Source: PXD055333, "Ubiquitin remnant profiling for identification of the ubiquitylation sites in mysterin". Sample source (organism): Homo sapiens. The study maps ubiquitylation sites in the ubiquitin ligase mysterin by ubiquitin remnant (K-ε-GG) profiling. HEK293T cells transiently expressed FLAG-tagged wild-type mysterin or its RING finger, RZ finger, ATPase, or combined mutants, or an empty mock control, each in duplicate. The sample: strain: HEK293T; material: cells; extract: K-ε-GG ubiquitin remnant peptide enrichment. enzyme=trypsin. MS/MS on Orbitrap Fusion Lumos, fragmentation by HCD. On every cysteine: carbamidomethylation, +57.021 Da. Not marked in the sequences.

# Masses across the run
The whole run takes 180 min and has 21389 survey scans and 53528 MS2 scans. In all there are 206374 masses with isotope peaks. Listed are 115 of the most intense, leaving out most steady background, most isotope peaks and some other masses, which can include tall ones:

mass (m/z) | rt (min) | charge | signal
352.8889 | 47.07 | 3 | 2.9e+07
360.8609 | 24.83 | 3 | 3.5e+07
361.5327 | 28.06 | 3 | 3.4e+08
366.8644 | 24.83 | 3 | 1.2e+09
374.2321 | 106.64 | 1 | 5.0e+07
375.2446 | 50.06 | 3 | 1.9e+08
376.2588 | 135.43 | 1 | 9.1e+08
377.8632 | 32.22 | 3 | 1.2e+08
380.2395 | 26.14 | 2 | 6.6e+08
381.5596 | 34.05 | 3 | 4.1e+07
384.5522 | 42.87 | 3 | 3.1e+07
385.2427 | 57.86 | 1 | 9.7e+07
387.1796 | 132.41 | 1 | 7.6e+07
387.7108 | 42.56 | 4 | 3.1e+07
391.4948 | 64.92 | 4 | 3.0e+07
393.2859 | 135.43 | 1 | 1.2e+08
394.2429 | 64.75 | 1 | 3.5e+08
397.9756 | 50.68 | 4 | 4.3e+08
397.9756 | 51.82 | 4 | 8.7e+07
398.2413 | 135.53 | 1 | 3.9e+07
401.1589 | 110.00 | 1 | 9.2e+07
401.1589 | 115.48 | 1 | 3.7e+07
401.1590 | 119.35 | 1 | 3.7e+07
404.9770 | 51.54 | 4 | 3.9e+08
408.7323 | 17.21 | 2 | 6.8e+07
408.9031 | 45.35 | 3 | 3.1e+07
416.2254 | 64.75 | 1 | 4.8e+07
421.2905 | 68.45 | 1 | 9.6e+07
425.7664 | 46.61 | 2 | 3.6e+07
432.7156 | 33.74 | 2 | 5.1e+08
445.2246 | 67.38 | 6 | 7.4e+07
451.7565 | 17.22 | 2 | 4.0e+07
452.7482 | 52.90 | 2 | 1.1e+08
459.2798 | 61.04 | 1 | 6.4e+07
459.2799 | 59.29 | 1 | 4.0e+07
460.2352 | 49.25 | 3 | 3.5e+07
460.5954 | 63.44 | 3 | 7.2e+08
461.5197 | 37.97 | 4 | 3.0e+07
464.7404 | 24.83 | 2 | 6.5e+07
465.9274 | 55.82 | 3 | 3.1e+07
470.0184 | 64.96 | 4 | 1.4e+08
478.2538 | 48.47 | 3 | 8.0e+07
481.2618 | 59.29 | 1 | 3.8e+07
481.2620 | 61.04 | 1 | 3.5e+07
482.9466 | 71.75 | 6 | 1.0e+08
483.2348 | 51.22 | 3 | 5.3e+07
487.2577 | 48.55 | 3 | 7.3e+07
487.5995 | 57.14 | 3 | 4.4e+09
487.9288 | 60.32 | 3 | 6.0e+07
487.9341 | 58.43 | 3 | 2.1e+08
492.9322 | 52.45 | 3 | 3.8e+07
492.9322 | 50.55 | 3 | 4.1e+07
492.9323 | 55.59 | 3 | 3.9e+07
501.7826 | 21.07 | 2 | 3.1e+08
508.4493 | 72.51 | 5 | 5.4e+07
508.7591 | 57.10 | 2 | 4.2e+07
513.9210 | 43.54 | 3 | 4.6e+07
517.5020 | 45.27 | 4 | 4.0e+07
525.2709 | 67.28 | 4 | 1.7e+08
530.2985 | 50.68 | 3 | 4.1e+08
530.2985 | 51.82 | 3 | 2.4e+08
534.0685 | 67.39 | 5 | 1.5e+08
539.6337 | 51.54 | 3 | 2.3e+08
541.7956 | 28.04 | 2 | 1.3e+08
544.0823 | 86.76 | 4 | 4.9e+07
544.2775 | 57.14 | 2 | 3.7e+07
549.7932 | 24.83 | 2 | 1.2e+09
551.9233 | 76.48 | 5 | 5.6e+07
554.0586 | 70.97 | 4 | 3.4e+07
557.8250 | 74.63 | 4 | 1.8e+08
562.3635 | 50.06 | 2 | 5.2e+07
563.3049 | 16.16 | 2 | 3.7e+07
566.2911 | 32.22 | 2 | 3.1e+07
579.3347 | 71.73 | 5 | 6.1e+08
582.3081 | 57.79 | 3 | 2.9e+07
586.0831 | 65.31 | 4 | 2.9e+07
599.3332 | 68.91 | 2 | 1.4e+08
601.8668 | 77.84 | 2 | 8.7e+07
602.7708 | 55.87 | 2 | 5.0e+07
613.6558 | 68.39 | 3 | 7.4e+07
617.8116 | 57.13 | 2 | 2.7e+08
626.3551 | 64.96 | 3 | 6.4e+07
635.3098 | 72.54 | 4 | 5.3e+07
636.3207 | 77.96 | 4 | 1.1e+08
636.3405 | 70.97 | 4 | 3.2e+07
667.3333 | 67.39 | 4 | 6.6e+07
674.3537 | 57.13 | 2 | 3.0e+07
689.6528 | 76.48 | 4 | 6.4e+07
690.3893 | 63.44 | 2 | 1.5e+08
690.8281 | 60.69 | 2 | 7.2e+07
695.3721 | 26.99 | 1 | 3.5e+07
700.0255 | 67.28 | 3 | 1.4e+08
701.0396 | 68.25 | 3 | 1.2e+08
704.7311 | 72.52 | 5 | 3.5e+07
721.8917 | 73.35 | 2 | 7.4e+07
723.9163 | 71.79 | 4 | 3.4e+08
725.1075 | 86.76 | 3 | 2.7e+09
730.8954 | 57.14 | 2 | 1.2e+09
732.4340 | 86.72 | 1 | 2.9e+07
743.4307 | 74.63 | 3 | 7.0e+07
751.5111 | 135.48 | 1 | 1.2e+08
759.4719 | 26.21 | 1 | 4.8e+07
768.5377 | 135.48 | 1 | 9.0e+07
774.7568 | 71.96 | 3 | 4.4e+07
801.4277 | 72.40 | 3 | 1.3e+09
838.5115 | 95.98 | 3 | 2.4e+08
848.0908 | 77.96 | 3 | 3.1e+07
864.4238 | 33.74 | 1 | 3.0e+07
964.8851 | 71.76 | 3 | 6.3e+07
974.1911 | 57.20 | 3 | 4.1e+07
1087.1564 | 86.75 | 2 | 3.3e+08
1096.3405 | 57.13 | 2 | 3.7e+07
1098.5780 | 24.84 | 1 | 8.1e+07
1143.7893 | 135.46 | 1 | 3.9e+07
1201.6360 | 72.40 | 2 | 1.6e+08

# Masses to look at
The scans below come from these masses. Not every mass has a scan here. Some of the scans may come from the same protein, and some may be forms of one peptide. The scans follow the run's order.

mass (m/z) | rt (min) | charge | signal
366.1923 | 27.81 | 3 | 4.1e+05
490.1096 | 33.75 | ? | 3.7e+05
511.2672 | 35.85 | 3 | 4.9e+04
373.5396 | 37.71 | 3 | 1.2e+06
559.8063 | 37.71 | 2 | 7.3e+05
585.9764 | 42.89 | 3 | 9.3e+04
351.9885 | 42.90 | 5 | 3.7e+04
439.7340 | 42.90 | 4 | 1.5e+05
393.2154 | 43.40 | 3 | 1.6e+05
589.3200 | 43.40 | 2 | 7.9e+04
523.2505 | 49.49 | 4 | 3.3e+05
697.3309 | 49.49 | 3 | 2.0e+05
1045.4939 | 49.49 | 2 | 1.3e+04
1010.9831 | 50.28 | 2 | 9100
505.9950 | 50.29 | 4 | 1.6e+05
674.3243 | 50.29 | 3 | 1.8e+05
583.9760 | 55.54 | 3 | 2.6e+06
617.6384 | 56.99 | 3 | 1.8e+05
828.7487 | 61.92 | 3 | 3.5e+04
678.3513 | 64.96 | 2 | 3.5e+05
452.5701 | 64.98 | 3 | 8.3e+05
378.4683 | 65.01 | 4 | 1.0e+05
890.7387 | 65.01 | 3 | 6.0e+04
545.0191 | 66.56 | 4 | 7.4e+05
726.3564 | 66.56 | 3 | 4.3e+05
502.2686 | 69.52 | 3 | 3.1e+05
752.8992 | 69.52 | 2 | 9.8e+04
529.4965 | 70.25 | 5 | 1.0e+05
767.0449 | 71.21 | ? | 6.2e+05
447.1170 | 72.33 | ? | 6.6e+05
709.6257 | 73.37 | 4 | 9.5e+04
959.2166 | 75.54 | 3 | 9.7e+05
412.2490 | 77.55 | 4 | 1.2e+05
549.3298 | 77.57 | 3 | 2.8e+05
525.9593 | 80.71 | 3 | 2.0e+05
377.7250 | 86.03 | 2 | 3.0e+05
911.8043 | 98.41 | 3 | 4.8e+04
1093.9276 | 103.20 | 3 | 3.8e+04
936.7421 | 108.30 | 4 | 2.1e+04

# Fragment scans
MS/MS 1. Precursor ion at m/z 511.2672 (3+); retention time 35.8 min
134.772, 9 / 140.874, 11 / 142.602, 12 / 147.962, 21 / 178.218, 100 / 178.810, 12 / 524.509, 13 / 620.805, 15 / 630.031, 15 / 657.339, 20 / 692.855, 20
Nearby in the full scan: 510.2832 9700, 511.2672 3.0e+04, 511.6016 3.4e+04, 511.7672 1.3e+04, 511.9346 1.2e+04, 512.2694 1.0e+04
Rank 1: FAETQPKK(gg)DTPR (prob. 35%) / FAETQPK(gg)KDTPR (prob. 20%) / something else (prob. 45%)
The site of the modification is ambiguous.
Labelled peaks, taking the likeliest candidate: 657.339 y10++; 692.855 y11++

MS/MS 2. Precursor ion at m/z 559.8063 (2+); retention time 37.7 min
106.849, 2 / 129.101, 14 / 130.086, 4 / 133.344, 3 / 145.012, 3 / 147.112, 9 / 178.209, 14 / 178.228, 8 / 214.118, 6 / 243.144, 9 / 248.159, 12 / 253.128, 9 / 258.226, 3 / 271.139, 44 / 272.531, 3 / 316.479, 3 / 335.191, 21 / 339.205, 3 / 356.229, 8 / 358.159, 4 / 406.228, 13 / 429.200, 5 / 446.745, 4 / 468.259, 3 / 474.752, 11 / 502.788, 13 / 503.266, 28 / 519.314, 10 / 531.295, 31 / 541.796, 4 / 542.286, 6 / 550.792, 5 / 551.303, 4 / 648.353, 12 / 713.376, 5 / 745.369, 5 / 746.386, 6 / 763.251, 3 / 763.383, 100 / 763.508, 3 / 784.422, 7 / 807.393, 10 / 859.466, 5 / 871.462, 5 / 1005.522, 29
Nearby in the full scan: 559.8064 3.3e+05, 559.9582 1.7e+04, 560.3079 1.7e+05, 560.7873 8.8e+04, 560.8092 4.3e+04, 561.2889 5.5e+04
Rank 1: LK(gg)DELASTK (prob. 99%)
Labelled peaks: 129.101 y1-H2O+; 130.086 y1-NH3+; 147.112 y1+; 248.159 y2+; 335.191 y3+; 339.205 b2-NH3+; 356.229 b2+; 358.159 int DEL; 406.228 y4+; 429.200 int DELA; 503.266 y8++; 519.314 y5+; 550.792 p-H2O++; 648.353 y6+; 713.376 b5+; 745.369 y7-H2O+; 763.383 y7+; 784.422 b6+; 871.462 b7+; 1005.522 y8+

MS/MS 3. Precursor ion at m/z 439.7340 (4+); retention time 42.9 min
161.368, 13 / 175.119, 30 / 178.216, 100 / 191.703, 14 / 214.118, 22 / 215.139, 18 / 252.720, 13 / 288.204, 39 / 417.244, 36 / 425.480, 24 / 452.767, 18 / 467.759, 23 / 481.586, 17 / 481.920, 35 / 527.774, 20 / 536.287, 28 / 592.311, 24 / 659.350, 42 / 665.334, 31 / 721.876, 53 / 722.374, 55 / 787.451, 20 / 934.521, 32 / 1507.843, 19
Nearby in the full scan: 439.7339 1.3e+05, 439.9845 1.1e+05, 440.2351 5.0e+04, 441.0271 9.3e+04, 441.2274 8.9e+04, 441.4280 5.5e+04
Rank 1: AK(gg)LEEHFKNQELR (prob. 99%)
Labelled peaks: 175.119 y1+; 288.204 y2+; 417.244 y3+; 467.759 y7++; 481.586 y11+++; 527.774 y8-NH3++; 536.287 y8++; 659.350 y5+; 665.334 y10++; 721.876 y11++; 722.374 y11++ M+1; 787.451 y6+; 934.521 y7+

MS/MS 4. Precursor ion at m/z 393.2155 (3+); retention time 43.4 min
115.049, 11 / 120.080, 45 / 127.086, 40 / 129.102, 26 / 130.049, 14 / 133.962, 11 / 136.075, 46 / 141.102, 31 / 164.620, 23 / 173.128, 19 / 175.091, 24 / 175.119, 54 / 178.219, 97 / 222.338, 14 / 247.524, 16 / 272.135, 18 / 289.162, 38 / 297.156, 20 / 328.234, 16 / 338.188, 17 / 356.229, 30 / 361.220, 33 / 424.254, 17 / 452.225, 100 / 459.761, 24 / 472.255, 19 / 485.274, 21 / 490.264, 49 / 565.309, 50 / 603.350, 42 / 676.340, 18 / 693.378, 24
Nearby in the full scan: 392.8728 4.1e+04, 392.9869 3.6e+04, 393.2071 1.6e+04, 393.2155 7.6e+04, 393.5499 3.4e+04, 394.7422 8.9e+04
Rank 1: K(gg)LEQLYNR (prob. 99%)
Labelled peaks: 136.075 immonium Y; 175.119 y1+; 272.135 y2-NH3+; 289.162 y2+; 328.234 a2+; 356.229 b2+; 452.225 y3+; 485.274 b3+; 565.309 y4+; 676.340 y5-NH3+

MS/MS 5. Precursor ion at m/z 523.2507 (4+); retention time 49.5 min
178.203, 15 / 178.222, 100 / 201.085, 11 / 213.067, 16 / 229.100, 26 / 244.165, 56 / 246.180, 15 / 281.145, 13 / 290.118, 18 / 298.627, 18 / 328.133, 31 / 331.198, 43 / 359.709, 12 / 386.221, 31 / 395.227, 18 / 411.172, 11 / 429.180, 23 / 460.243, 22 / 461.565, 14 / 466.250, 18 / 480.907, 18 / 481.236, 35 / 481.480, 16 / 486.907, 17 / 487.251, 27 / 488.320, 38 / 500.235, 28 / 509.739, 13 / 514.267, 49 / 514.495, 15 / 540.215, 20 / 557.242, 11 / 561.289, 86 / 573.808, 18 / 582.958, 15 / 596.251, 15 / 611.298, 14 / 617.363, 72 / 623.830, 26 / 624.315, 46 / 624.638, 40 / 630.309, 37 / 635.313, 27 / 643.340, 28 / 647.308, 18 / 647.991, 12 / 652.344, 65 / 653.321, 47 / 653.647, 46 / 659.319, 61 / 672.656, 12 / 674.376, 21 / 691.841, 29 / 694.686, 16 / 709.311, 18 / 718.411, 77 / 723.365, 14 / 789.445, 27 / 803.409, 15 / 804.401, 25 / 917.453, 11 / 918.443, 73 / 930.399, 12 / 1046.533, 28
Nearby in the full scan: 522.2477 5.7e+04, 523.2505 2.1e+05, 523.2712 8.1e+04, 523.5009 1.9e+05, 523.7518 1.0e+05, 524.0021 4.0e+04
Rank 1: GGSGSHNW(kyn)GTVKDELTESPK (prob. 85%) / something else (prob. 15%)
Labelled peaks: 244.165 y2+; 281.145 y5++; 290.118 b7-H2O++; 331.198 y3+; 460.243 y4+; 561.289 y5+; 611.298 y16+++; 623.830 y11++; 630.309 y17+++; 643.340 y12-H2O++; 652.344 y12++; 659.319 y18+++; 674.376 y6+; 803.409 y7+; 804.401 y14++; 918.443 y8+; 1046.533 y9+

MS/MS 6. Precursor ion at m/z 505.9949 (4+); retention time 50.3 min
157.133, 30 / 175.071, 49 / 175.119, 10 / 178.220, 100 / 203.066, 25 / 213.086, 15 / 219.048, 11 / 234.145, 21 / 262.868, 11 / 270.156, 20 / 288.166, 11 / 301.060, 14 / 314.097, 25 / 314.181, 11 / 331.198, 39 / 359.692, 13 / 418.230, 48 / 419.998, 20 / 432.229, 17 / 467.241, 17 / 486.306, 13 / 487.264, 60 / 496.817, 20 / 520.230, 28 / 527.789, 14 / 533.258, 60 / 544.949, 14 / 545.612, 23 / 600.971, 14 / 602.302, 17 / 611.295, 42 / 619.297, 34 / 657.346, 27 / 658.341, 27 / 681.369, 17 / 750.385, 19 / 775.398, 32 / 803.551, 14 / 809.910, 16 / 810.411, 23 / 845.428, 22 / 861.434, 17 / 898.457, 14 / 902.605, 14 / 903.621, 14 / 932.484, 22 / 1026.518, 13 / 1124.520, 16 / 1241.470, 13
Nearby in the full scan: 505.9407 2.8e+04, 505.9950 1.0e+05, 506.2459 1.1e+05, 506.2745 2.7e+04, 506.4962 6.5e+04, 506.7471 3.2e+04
Rank 1: DSEAQRLPDSFK(gg)DSPSK (prob. 99%)
Labelled peaks: 175.071 a2+; 203.066 b2+; 234.145 y2+; 314.097 b3-H2O+; 331.198 y3+; 418.230 y4+; 533.258 y5+; 611.295 y10++; 775.398 y6+; 809.910 y13++; 810.411 y13++ M+1; 845.428 y14++; 1124.520 y9+

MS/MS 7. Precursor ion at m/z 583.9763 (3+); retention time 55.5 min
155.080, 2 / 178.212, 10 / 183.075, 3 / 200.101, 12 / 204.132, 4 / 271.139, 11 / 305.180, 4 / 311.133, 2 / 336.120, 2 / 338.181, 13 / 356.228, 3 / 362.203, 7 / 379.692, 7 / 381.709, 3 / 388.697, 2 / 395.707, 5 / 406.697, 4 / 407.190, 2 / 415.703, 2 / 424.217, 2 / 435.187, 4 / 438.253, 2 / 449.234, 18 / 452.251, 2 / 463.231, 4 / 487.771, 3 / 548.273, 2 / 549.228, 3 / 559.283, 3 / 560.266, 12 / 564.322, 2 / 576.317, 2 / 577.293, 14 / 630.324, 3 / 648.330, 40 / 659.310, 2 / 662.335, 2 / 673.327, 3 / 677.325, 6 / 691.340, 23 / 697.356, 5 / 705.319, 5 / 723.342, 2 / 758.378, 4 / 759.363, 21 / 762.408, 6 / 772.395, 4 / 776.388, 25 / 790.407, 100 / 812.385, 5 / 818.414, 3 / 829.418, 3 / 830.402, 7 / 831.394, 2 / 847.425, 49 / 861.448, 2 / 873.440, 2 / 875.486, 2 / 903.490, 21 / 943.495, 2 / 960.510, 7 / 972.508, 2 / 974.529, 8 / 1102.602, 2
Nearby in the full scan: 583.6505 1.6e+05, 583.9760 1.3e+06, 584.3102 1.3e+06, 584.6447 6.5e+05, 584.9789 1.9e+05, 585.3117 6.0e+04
Rank 1: QLQEKYIAVEGTQSR (prob. 55%) / QLQEKIYAVEGTQSR (prob. 20%) / something else (prob. 25%)
The peaks leave doubt about the order of one residue pair.
Labelled peaks, taking the likeliest candidate: 379.692 y7-H2O++; 388.697 y7++; 395.707 b6++; 415.703 y8-NH3++; 424.217 y8++; 452.251 b7++; 487.771 b8++; 548.273 y5+; 659.310 y6-H2O+; 677.325 y6+; 758.378 y7-H2O+; 759.363 y7-NH3+; 762.408 a6+; 772.395 b6-H2O+; 776.388 y7+; 790.407 b6+; 829.418 y8-H2O+; 830.402 y8-NH3+; 847.425 y8+; 903.490 b7+; 960.510 y9+; 974.529 b8+

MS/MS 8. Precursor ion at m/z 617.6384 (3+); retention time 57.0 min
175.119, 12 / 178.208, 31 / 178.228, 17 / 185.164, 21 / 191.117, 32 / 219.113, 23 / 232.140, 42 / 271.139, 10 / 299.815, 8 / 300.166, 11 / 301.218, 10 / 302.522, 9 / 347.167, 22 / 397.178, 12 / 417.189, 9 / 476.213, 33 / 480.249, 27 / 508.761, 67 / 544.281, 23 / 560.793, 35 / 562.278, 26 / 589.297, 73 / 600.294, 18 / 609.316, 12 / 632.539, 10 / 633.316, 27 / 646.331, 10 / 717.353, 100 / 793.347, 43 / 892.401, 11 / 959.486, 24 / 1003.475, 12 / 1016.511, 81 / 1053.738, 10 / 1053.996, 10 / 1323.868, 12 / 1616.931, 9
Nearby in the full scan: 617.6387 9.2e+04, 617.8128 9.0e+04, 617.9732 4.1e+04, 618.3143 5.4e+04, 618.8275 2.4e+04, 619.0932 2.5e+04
Rank 1: VLGK(gg)GGFGEVCACQVR (prob. 90%)
Labelled peaks: 175.119 y1+; 185.164 a2+; 397.178 y6++; 480.249 b9++; 562.278 y4+; 633.316 y5+; 793.347 y6+; 892.401 y7+; 959.486 b9+

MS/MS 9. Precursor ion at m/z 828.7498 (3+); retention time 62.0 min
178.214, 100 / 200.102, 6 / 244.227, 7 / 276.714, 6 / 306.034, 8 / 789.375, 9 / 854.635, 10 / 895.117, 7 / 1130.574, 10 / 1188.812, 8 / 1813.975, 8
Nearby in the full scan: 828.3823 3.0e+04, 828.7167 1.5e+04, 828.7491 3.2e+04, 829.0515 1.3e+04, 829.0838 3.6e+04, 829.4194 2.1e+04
Rank 1: GAAVDGGKLDVGNAEVK(gg)LEEENR (prob. 45%) / GAAVDGGK(gg)LDVGNAEVKLEEENR (prob. 10%) / something else (prob. 45%)
The site of the modification is ambiguous.
Labelled peaks, taking the likeliest candidate: 200.102 b3+; 789.375 y6+; 1130.574 y8+

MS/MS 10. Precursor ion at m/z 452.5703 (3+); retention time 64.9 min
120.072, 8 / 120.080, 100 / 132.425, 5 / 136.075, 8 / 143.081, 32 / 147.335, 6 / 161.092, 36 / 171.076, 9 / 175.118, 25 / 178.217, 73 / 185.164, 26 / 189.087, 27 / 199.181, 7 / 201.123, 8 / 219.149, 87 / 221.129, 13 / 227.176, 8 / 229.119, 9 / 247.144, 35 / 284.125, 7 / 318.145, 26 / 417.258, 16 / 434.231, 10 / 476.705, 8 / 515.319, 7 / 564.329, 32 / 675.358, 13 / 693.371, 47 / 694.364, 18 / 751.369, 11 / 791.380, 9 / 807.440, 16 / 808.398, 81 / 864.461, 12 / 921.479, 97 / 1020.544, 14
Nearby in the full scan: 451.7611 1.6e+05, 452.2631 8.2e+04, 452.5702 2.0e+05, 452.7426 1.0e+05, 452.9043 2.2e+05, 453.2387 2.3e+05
Rank 1: STFVLDEFK(gg)R (prob. 99%)
Labelled peaks: 120.080 immonium F; 161.092 a2+; 171.076 b2-H2O+; 175.118 y1+; 189.087 b2+; 201.123 int LD-CO; 219.149 int FV-CO; 229.119 int LD; 247.144 int FV; 318.145 b3-H2O+; 417.258 y2+; 564.329 y3+; 675.358 y4-H2O+; 693.371 y4+; 791.380 y5-NH3+; 808.398 y5+; 921.479 y6+; 1020.544 y7+

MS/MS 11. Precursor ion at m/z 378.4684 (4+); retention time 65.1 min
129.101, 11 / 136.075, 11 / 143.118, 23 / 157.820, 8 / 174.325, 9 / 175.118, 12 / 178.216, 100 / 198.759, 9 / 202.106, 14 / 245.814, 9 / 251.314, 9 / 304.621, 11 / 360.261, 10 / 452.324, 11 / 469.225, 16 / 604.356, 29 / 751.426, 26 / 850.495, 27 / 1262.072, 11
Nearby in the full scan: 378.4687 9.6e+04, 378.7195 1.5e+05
Rank 1: unidentified

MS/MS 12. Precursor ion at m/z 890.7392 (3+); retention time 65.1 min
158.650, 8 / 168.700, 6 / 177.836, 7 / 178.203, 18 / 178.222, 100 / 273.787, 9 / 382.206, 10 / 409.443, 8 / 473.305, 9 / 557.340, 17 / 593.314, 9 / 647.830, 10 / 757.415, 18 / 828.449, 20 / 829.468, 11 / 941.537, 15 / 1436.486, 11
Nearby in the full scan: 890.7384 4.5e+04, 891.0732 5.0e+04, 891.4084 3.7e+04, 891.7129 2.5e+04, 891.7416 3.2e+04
Rank 1: AAAPAPEEEMDECEQALAAEPK(gg)AK (prob. 55%) / something else (prob. 45%)
Labelled peaks: 382.206 b5+; 557.340 y4+; 757.415 y6+; 828.449 y7+; 941.537 y8+

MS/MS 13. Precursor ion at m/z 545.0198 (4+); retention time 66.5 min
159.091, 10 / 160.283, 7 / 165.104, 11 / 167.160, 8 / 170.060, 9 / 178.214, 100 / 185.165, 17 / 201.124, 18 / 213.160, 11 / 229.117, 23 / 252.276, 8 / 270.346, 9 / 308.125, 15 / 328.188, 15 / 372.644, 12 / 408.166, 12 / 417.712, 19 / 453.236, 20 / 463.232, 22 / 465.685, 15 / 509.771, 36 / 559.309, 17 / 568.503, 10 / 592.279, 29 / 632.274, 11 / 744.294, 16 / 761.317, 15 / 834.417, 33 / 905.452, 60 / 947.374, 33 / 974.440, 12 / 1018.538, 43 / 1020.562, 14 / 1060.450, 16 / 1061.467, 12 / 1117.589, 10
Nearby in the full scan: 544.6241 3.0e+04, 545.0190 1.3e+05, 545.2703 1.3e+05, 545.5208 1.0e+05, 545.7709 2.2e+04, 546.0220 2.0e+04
Rank 1: WKDSDEADLVLAK(gg)EANMK (prob. 99%)
Labelled peaks: 159.091 immonium W; 185.165 int LV-CO; 201.124 int DL-CO; 213.160 int LV; 229.117 int DL; 308.125 b5-NH3++; 328.188 int DLV; 372.644 b6-NH3++; 408.166 b7-NH3++; 417.712 y6++; 453.236 y7++; 463.232 y4+; 465.685 b8-NH3++; 509.771 y8++; 559.309 y9++; 592.279 y5+; 632.274 b5+; 744.294 b6-NH3+; 761.317 b6+; 834.417 y6+; 905.452 y7+; 947.374 b8+; 1018.538 y8+; 1060.450 b9+; 1117.589 y9+

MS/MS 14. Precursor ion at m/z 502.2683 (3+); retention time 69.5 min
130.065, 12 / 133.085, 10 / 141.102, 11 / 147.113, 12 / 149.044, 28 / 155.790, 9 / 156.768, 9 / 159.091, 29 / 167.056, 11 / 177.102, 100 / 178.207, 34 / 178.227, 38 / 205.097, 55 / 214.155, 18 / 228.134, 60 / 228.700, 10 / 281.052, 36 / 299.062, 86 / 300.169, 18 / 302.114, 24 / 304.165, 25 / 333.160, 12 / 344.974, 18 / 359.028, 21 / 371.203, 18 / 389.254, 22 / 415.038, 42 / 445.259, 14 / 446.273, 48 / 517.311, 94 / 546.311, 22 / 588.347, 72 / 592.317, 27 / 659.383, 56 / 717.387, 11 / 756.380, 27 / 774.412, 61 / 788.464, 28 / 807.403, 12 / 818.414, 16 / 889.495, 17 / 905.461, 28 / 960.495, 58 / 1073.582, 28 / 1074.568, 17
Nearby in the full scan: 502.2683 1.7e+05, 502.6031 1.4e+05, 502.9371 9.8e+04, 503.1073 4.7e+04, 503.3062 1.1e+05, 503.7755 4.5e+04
Rank 1: GFVQIWDAAAGK(gg)K (prob. 95%)
Labelled peaks: 147.113 y1+; 159.091 immonium W; 177.102 a2+; 205.097 b2+; 228.134 int VQ; 300.169 int IW; 302.114 int WD; 304.165 b3+; 371.203 int AGK(gg); 389.254 y2+; 446.273 y3+; 517.311 y4+; 588.347 y5+; 592.317 y10-H2O++; 659.383 y6+; 774.412 y7+; 960.495 y8+; 1073.582 y9+

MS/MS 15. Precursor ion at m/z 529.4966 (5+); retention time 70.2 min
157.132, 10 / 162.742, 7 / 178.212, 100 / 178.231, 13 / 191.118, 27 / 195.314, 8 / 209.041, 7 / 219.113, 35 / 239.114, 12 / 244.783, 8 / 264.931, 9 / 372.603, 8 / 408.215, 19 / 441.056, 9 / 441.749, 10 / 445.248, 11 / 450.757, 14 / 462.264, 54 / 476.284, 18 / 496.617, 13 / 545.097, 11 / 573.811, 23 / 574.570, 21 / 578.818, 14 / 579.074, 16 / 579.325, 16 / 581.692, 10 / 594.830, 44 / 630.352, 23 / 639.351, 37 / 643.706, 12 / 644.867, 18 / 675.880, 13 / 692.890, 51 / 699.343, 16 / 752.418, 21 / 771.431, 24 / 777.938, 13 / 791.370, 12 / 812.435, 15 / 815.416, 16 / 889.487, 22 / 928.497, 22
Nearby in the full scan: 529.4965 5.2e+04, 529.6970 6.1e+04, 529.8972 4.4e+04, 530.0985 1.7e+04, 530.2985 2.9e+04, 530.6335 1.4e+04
Rank 1: FALPTAHHTLGLPVGK(gg)HIYLSTR (prob. 90%)
Labelled peaks: 191.118 a2+; 219.113 b2+; 239.114 int HT; 445.248 y7++; 462.264 y11+++; 476.284 y4+; 573.811 b11++; 594.830 y9++; 630.352 b12++; 639.351 y5+; 692.890 y11++; 752.418 y6+; 771.431 y20+++; 777.938 y13++; 889.487 y7+

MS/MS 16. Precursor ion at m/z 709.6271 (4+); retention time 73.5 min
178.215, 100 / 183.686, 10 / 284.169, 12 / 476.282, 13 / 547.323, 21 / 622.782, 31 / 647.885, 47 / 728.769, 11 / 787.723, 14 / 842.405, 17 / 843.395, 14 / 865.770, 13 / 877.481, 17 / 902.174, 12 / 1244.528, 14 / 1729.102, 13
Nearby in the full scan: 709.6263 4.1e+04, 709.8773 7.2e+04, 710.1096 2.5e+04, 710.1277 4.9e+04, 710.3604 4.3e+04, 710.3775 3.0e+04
Rank 1: KIPQCSQLQEDVDPQK(gg)VAFLLHK (prob. 60%) / something else (prob. 40%)
Labelled peaks: 284.169 y2+; 647.885 y10++; 842.405 b7+

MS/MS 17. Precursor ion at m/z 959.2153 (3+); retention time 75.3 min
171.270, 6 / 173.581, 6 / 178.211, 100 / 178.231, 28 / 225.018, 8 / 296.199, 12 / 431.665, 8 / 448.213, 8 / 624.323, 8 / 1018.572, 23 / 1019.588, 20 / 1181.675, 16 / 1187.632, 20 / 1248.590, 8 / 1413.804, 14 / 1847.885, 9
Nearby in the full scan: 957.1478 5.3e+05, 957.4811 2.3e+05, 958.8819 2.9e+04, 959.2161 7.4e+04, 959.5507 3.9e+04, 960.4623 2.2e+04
Rank 1: no confident match

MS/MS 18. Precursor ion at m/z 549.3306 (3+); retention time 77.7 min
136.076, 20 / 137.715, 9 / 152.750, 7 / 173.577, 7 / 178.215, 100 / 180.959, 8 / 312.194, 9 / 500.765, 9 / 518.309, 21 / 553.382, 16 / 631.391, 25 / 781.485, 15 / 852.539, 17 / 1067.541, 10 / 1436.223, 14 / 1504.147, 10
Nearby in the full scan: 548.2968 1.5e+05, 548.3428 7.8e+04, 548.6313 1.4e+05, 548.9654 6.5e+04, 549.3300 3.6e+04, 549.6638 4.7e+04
Rank 1: RILGLLDAYLK(gg)TR (prob. 90%)
Labelled peaks: 136.076 immonium Y; 518.309 y3+; 553.382 b5+; 631.391 y4+; 781.485 b7+; 852.539 b8+

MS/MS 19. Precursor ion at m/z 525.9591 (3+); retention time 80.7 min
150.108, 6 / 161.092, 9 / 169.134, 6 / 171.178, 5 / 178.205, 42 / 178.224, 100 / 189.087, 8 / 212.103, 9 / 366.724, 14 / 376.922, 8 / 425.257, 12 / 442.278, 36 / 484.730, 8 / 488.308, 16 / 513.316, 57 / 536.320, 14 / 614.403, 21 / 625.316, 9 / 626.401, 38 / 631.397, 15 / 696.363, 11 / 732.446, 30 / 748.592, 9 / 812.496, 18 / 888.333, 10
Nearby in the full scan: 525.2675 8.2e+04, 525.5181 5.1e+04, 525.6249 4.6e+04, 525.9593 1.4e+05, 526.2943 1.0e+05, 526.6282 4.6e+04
Rank 1: TSFWK(gg)SVLAGPLR (prob. 90%)
Labelled peaks: 161.092 a2+; 189.087 b2+; 425.257 y4-NH3+; 442.278 y4+; 513.316 y5+; 626.401 y6+; 812.496 y8+

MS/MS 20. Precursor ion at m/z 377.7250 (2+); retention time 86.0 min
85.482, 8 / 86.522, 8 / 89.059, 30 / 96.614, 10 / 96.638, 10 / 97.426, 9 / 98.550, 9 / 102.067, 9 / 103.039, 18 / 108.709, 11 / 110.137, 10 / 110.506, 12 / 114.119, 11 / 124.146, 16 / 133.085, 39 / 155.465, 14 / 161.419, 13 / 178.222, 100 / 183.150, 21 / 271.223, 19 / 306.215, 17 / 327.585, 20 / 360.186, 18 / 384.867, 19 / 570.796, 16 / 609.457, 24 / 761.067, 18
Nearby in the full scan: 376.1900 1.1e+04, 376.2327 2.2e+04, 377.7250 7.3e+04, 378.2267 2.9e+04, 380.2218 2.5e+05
Rank 1: no confident match

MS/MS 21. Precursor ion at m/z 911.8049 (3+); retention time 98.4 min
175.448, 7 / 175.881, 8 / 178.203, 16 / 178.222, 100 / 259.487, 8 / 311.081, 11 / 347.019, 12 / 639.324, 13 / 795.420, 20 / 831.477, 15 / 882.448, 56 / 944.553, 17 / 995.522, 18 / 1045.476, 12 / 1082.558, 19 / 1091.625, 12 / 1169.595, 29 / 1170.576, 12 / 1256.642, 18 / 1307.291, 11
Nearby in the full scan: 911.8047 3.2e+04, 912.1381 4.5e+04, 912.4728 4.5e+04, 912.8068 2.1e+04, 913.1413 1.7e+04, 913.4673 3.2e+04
Rank 1: KNAFASVILFGTNNSSSISGVW(diox)VFR (prob. 35%) / something else (prob. 65%)
Labelled peaks: 639.324 y4+; 795.420 y6+; 831.477 b8+; 882.448 y7+; 944.553 b9+; 995.522 y8+; 1082.558 y9+; 1091.625 b10+; 1169.595 y10+; 1256.642 y11+

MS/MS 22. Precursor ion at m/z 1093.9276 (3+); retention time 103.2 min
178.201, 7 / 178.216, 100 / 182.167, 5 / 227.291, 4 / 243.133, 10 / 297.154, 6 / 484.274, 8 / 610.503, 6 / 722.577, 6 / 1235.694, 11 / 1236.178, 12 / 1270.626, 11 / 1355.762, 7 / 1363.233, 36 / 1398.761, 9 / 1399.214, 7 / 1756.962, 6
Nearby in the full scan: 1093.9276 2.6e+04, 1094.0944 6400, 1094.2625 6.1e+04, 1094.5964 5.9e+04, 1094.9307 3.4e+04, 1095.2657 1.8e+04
Rank 1: LEVAAAPGTPAQPVAMSLSADKFQVLLAELK(gg) (prob. 35%) / LEVAAAPGTPAQPVAMSLSADK(gg)FQVLLAELK (prob. 25%) / something else (prob. 40%)
The site of the modification is ambiguous.
Labelled peaks, taking the likeliest candidate: 243.133 b2+; 297.154 int PAQ; 484.274 b5+; 1235.694 y22++; 1363.233 y25++; 1398.761 y26++

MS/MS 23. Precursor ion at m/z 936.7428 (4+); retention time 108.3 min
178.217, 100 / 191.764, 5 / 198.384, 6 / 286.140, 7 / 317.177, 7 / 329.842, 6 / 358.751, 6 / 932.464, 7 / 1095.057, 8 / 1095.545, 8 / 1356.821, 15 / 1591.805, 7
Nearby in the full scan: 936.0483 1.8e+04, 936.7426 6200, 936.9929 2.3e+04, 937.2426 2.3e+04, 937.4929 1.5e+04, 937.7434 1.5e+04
Rank 1: ELKEGFVEYTEQVVKLM(ox)VPLLK(gg)FYFHDGVR (prob. 15%) / ELKEGFVEYTEQVVK(gg)LM(ox)VPLLKFYFHDGVR (prob. 10%) / something else (prob. 75%)
The site of the modification is ambiguous.
Labelled peaks, taking the likeliest candidate: 932.464 b8+; 1095.545 b9+

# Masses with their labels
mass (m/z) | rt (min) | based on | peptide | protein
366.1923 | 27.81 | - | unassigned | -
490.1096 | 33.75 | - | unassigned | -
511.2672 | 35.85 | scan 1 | FAETQPKK(gg)DTPR (only a guess) | EEF1G, if the peptide is right
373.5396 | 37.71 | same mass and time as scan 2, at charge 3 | LK(gg)DELASTK | BCAP31
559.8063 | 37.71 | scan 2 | LK(gg)DELASTK | BCAP31
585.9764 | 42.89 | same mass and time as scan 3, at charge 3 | AK(gg)LEEHFKNQELR | IPO5
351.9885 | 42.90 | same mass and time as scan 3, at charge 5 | AK(gg)LEEHFKNQELR | IPO5
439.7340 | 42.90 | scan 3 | AK(gg)LEEHFKNQELR | IPO5
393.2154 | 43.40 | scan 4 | K(gg)LEQLYNR | DCUN1D1
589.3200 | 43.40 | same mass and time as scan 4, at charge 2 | K(gg)LEQLYNR | DCUN1D1
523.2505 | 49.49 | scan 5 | GGSGSHNW(kyn)GTVKDELTESPK | SERBP1
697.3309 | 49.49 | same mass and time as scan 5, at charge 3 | GGSGSHNW(kyn)GTVKDELTESPK | SERBP1
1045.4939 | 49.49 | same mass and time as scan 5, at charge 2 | GGSGSHNW(kyn)GTVKDELTESPK | SERBP1
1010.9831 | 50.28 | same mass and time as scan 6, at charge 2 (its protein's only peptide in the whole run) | DSEAQRLPDSFK(gg)DSPSK | STOM (rests on one peptide)
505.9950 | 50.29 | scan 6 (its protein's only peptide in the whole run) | DSEAQRLPDSFK(gg)DSPSK | STOM (rests on one peptide)
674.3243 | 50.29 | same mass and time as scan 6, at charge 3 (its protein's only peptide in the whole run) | DSEAQRLPDSFK(gg)DSPSK | STOM (rests on one peptide)
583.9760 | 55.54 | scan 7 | QLQEKYIAVEGTQSR (uncertain) | -
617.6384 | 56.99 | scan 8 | VLGK(gg)GGFGEVCACQVR | GRK6 (or a close relative)
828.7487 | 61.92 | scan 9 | GAAVDGGKLDVGNAEVK(gg)LEEENR (only a guess) | BCAP31, if the peptide is right
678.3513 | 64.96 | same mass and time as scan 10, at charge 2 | STFVLDEFK(gg)R | EEF1G
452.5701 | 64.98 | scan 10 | STFVLDEFK(gg)R | EEF1G
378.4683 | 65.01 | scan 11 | unassigned | -
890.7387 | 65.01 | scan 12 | AAAPAPEEEMDECEQALAAEPK(gg)AK (uncertain) | EEF1G, if the peptide is right
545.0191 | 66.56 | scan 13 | WKDSDEADLVLAK(gg)EANMK | CBX3
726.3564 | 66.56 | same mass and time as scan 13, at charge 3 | WKDSDEADLVLAK(gg)EANMK | CBX3
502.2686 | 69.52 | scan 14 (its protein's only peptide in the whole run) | GFVQIWDAAAGK(gg)K | FZR1 (rests on one peptide)
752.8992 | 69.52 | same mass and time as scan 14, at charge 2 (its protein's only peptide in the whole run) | GFVQIWDAAAGK(gg)K | FZR1 (rests on one peptide)
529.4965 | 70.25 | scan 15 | FALPTAHHTLGLPVGK(gg)HIYLSTR | CYB5R1
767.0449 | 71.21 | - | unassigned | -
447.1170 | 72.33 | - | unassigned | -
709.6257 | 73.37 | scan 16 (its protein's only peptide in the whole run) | KIPQCSQLQEDVDPQK(gg)VAFLLHK (uncertain) | CENPL, if the peptide is right (rests on one peptide)
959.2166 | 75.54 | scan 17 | unassigned | -
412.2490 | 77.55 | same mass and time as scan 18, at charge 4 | RILGLLDAYLK(gg)TR | EEF1G
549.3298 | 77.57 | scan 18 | RILGLLDAYLK(gg)TR | EEF1G
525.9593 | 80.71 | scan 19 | TSFWK(gg)SVLAGPLR | APEX2
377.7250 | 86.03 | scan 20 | unassigned | -
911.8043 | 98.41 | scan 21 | KNAFASVILFGTNNSSSISGVW(diox)VFR (only a guess) | EEF1G, if the peptide is right
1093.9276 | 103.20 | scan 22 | LEVAAAPGTPAQPVAMSLSADKFQVLLAELK(gg) (only a guess) | COMMD4, if the peptide is right
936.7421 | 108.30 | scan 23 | ELKEGFVEYTEQVVKLM(ox)VPLLK(gg)FYFHDGVR (only a guess) | IPO5, if the peptide is right

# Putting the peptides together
- Scans 10 and 18: 2 peptides of Elongation factor 1-gamma (EEF1G, P26641). These scans cover residues 137-149 and 286-295 of its 437 residues. Scans 1, 12 and 21 may belong here too.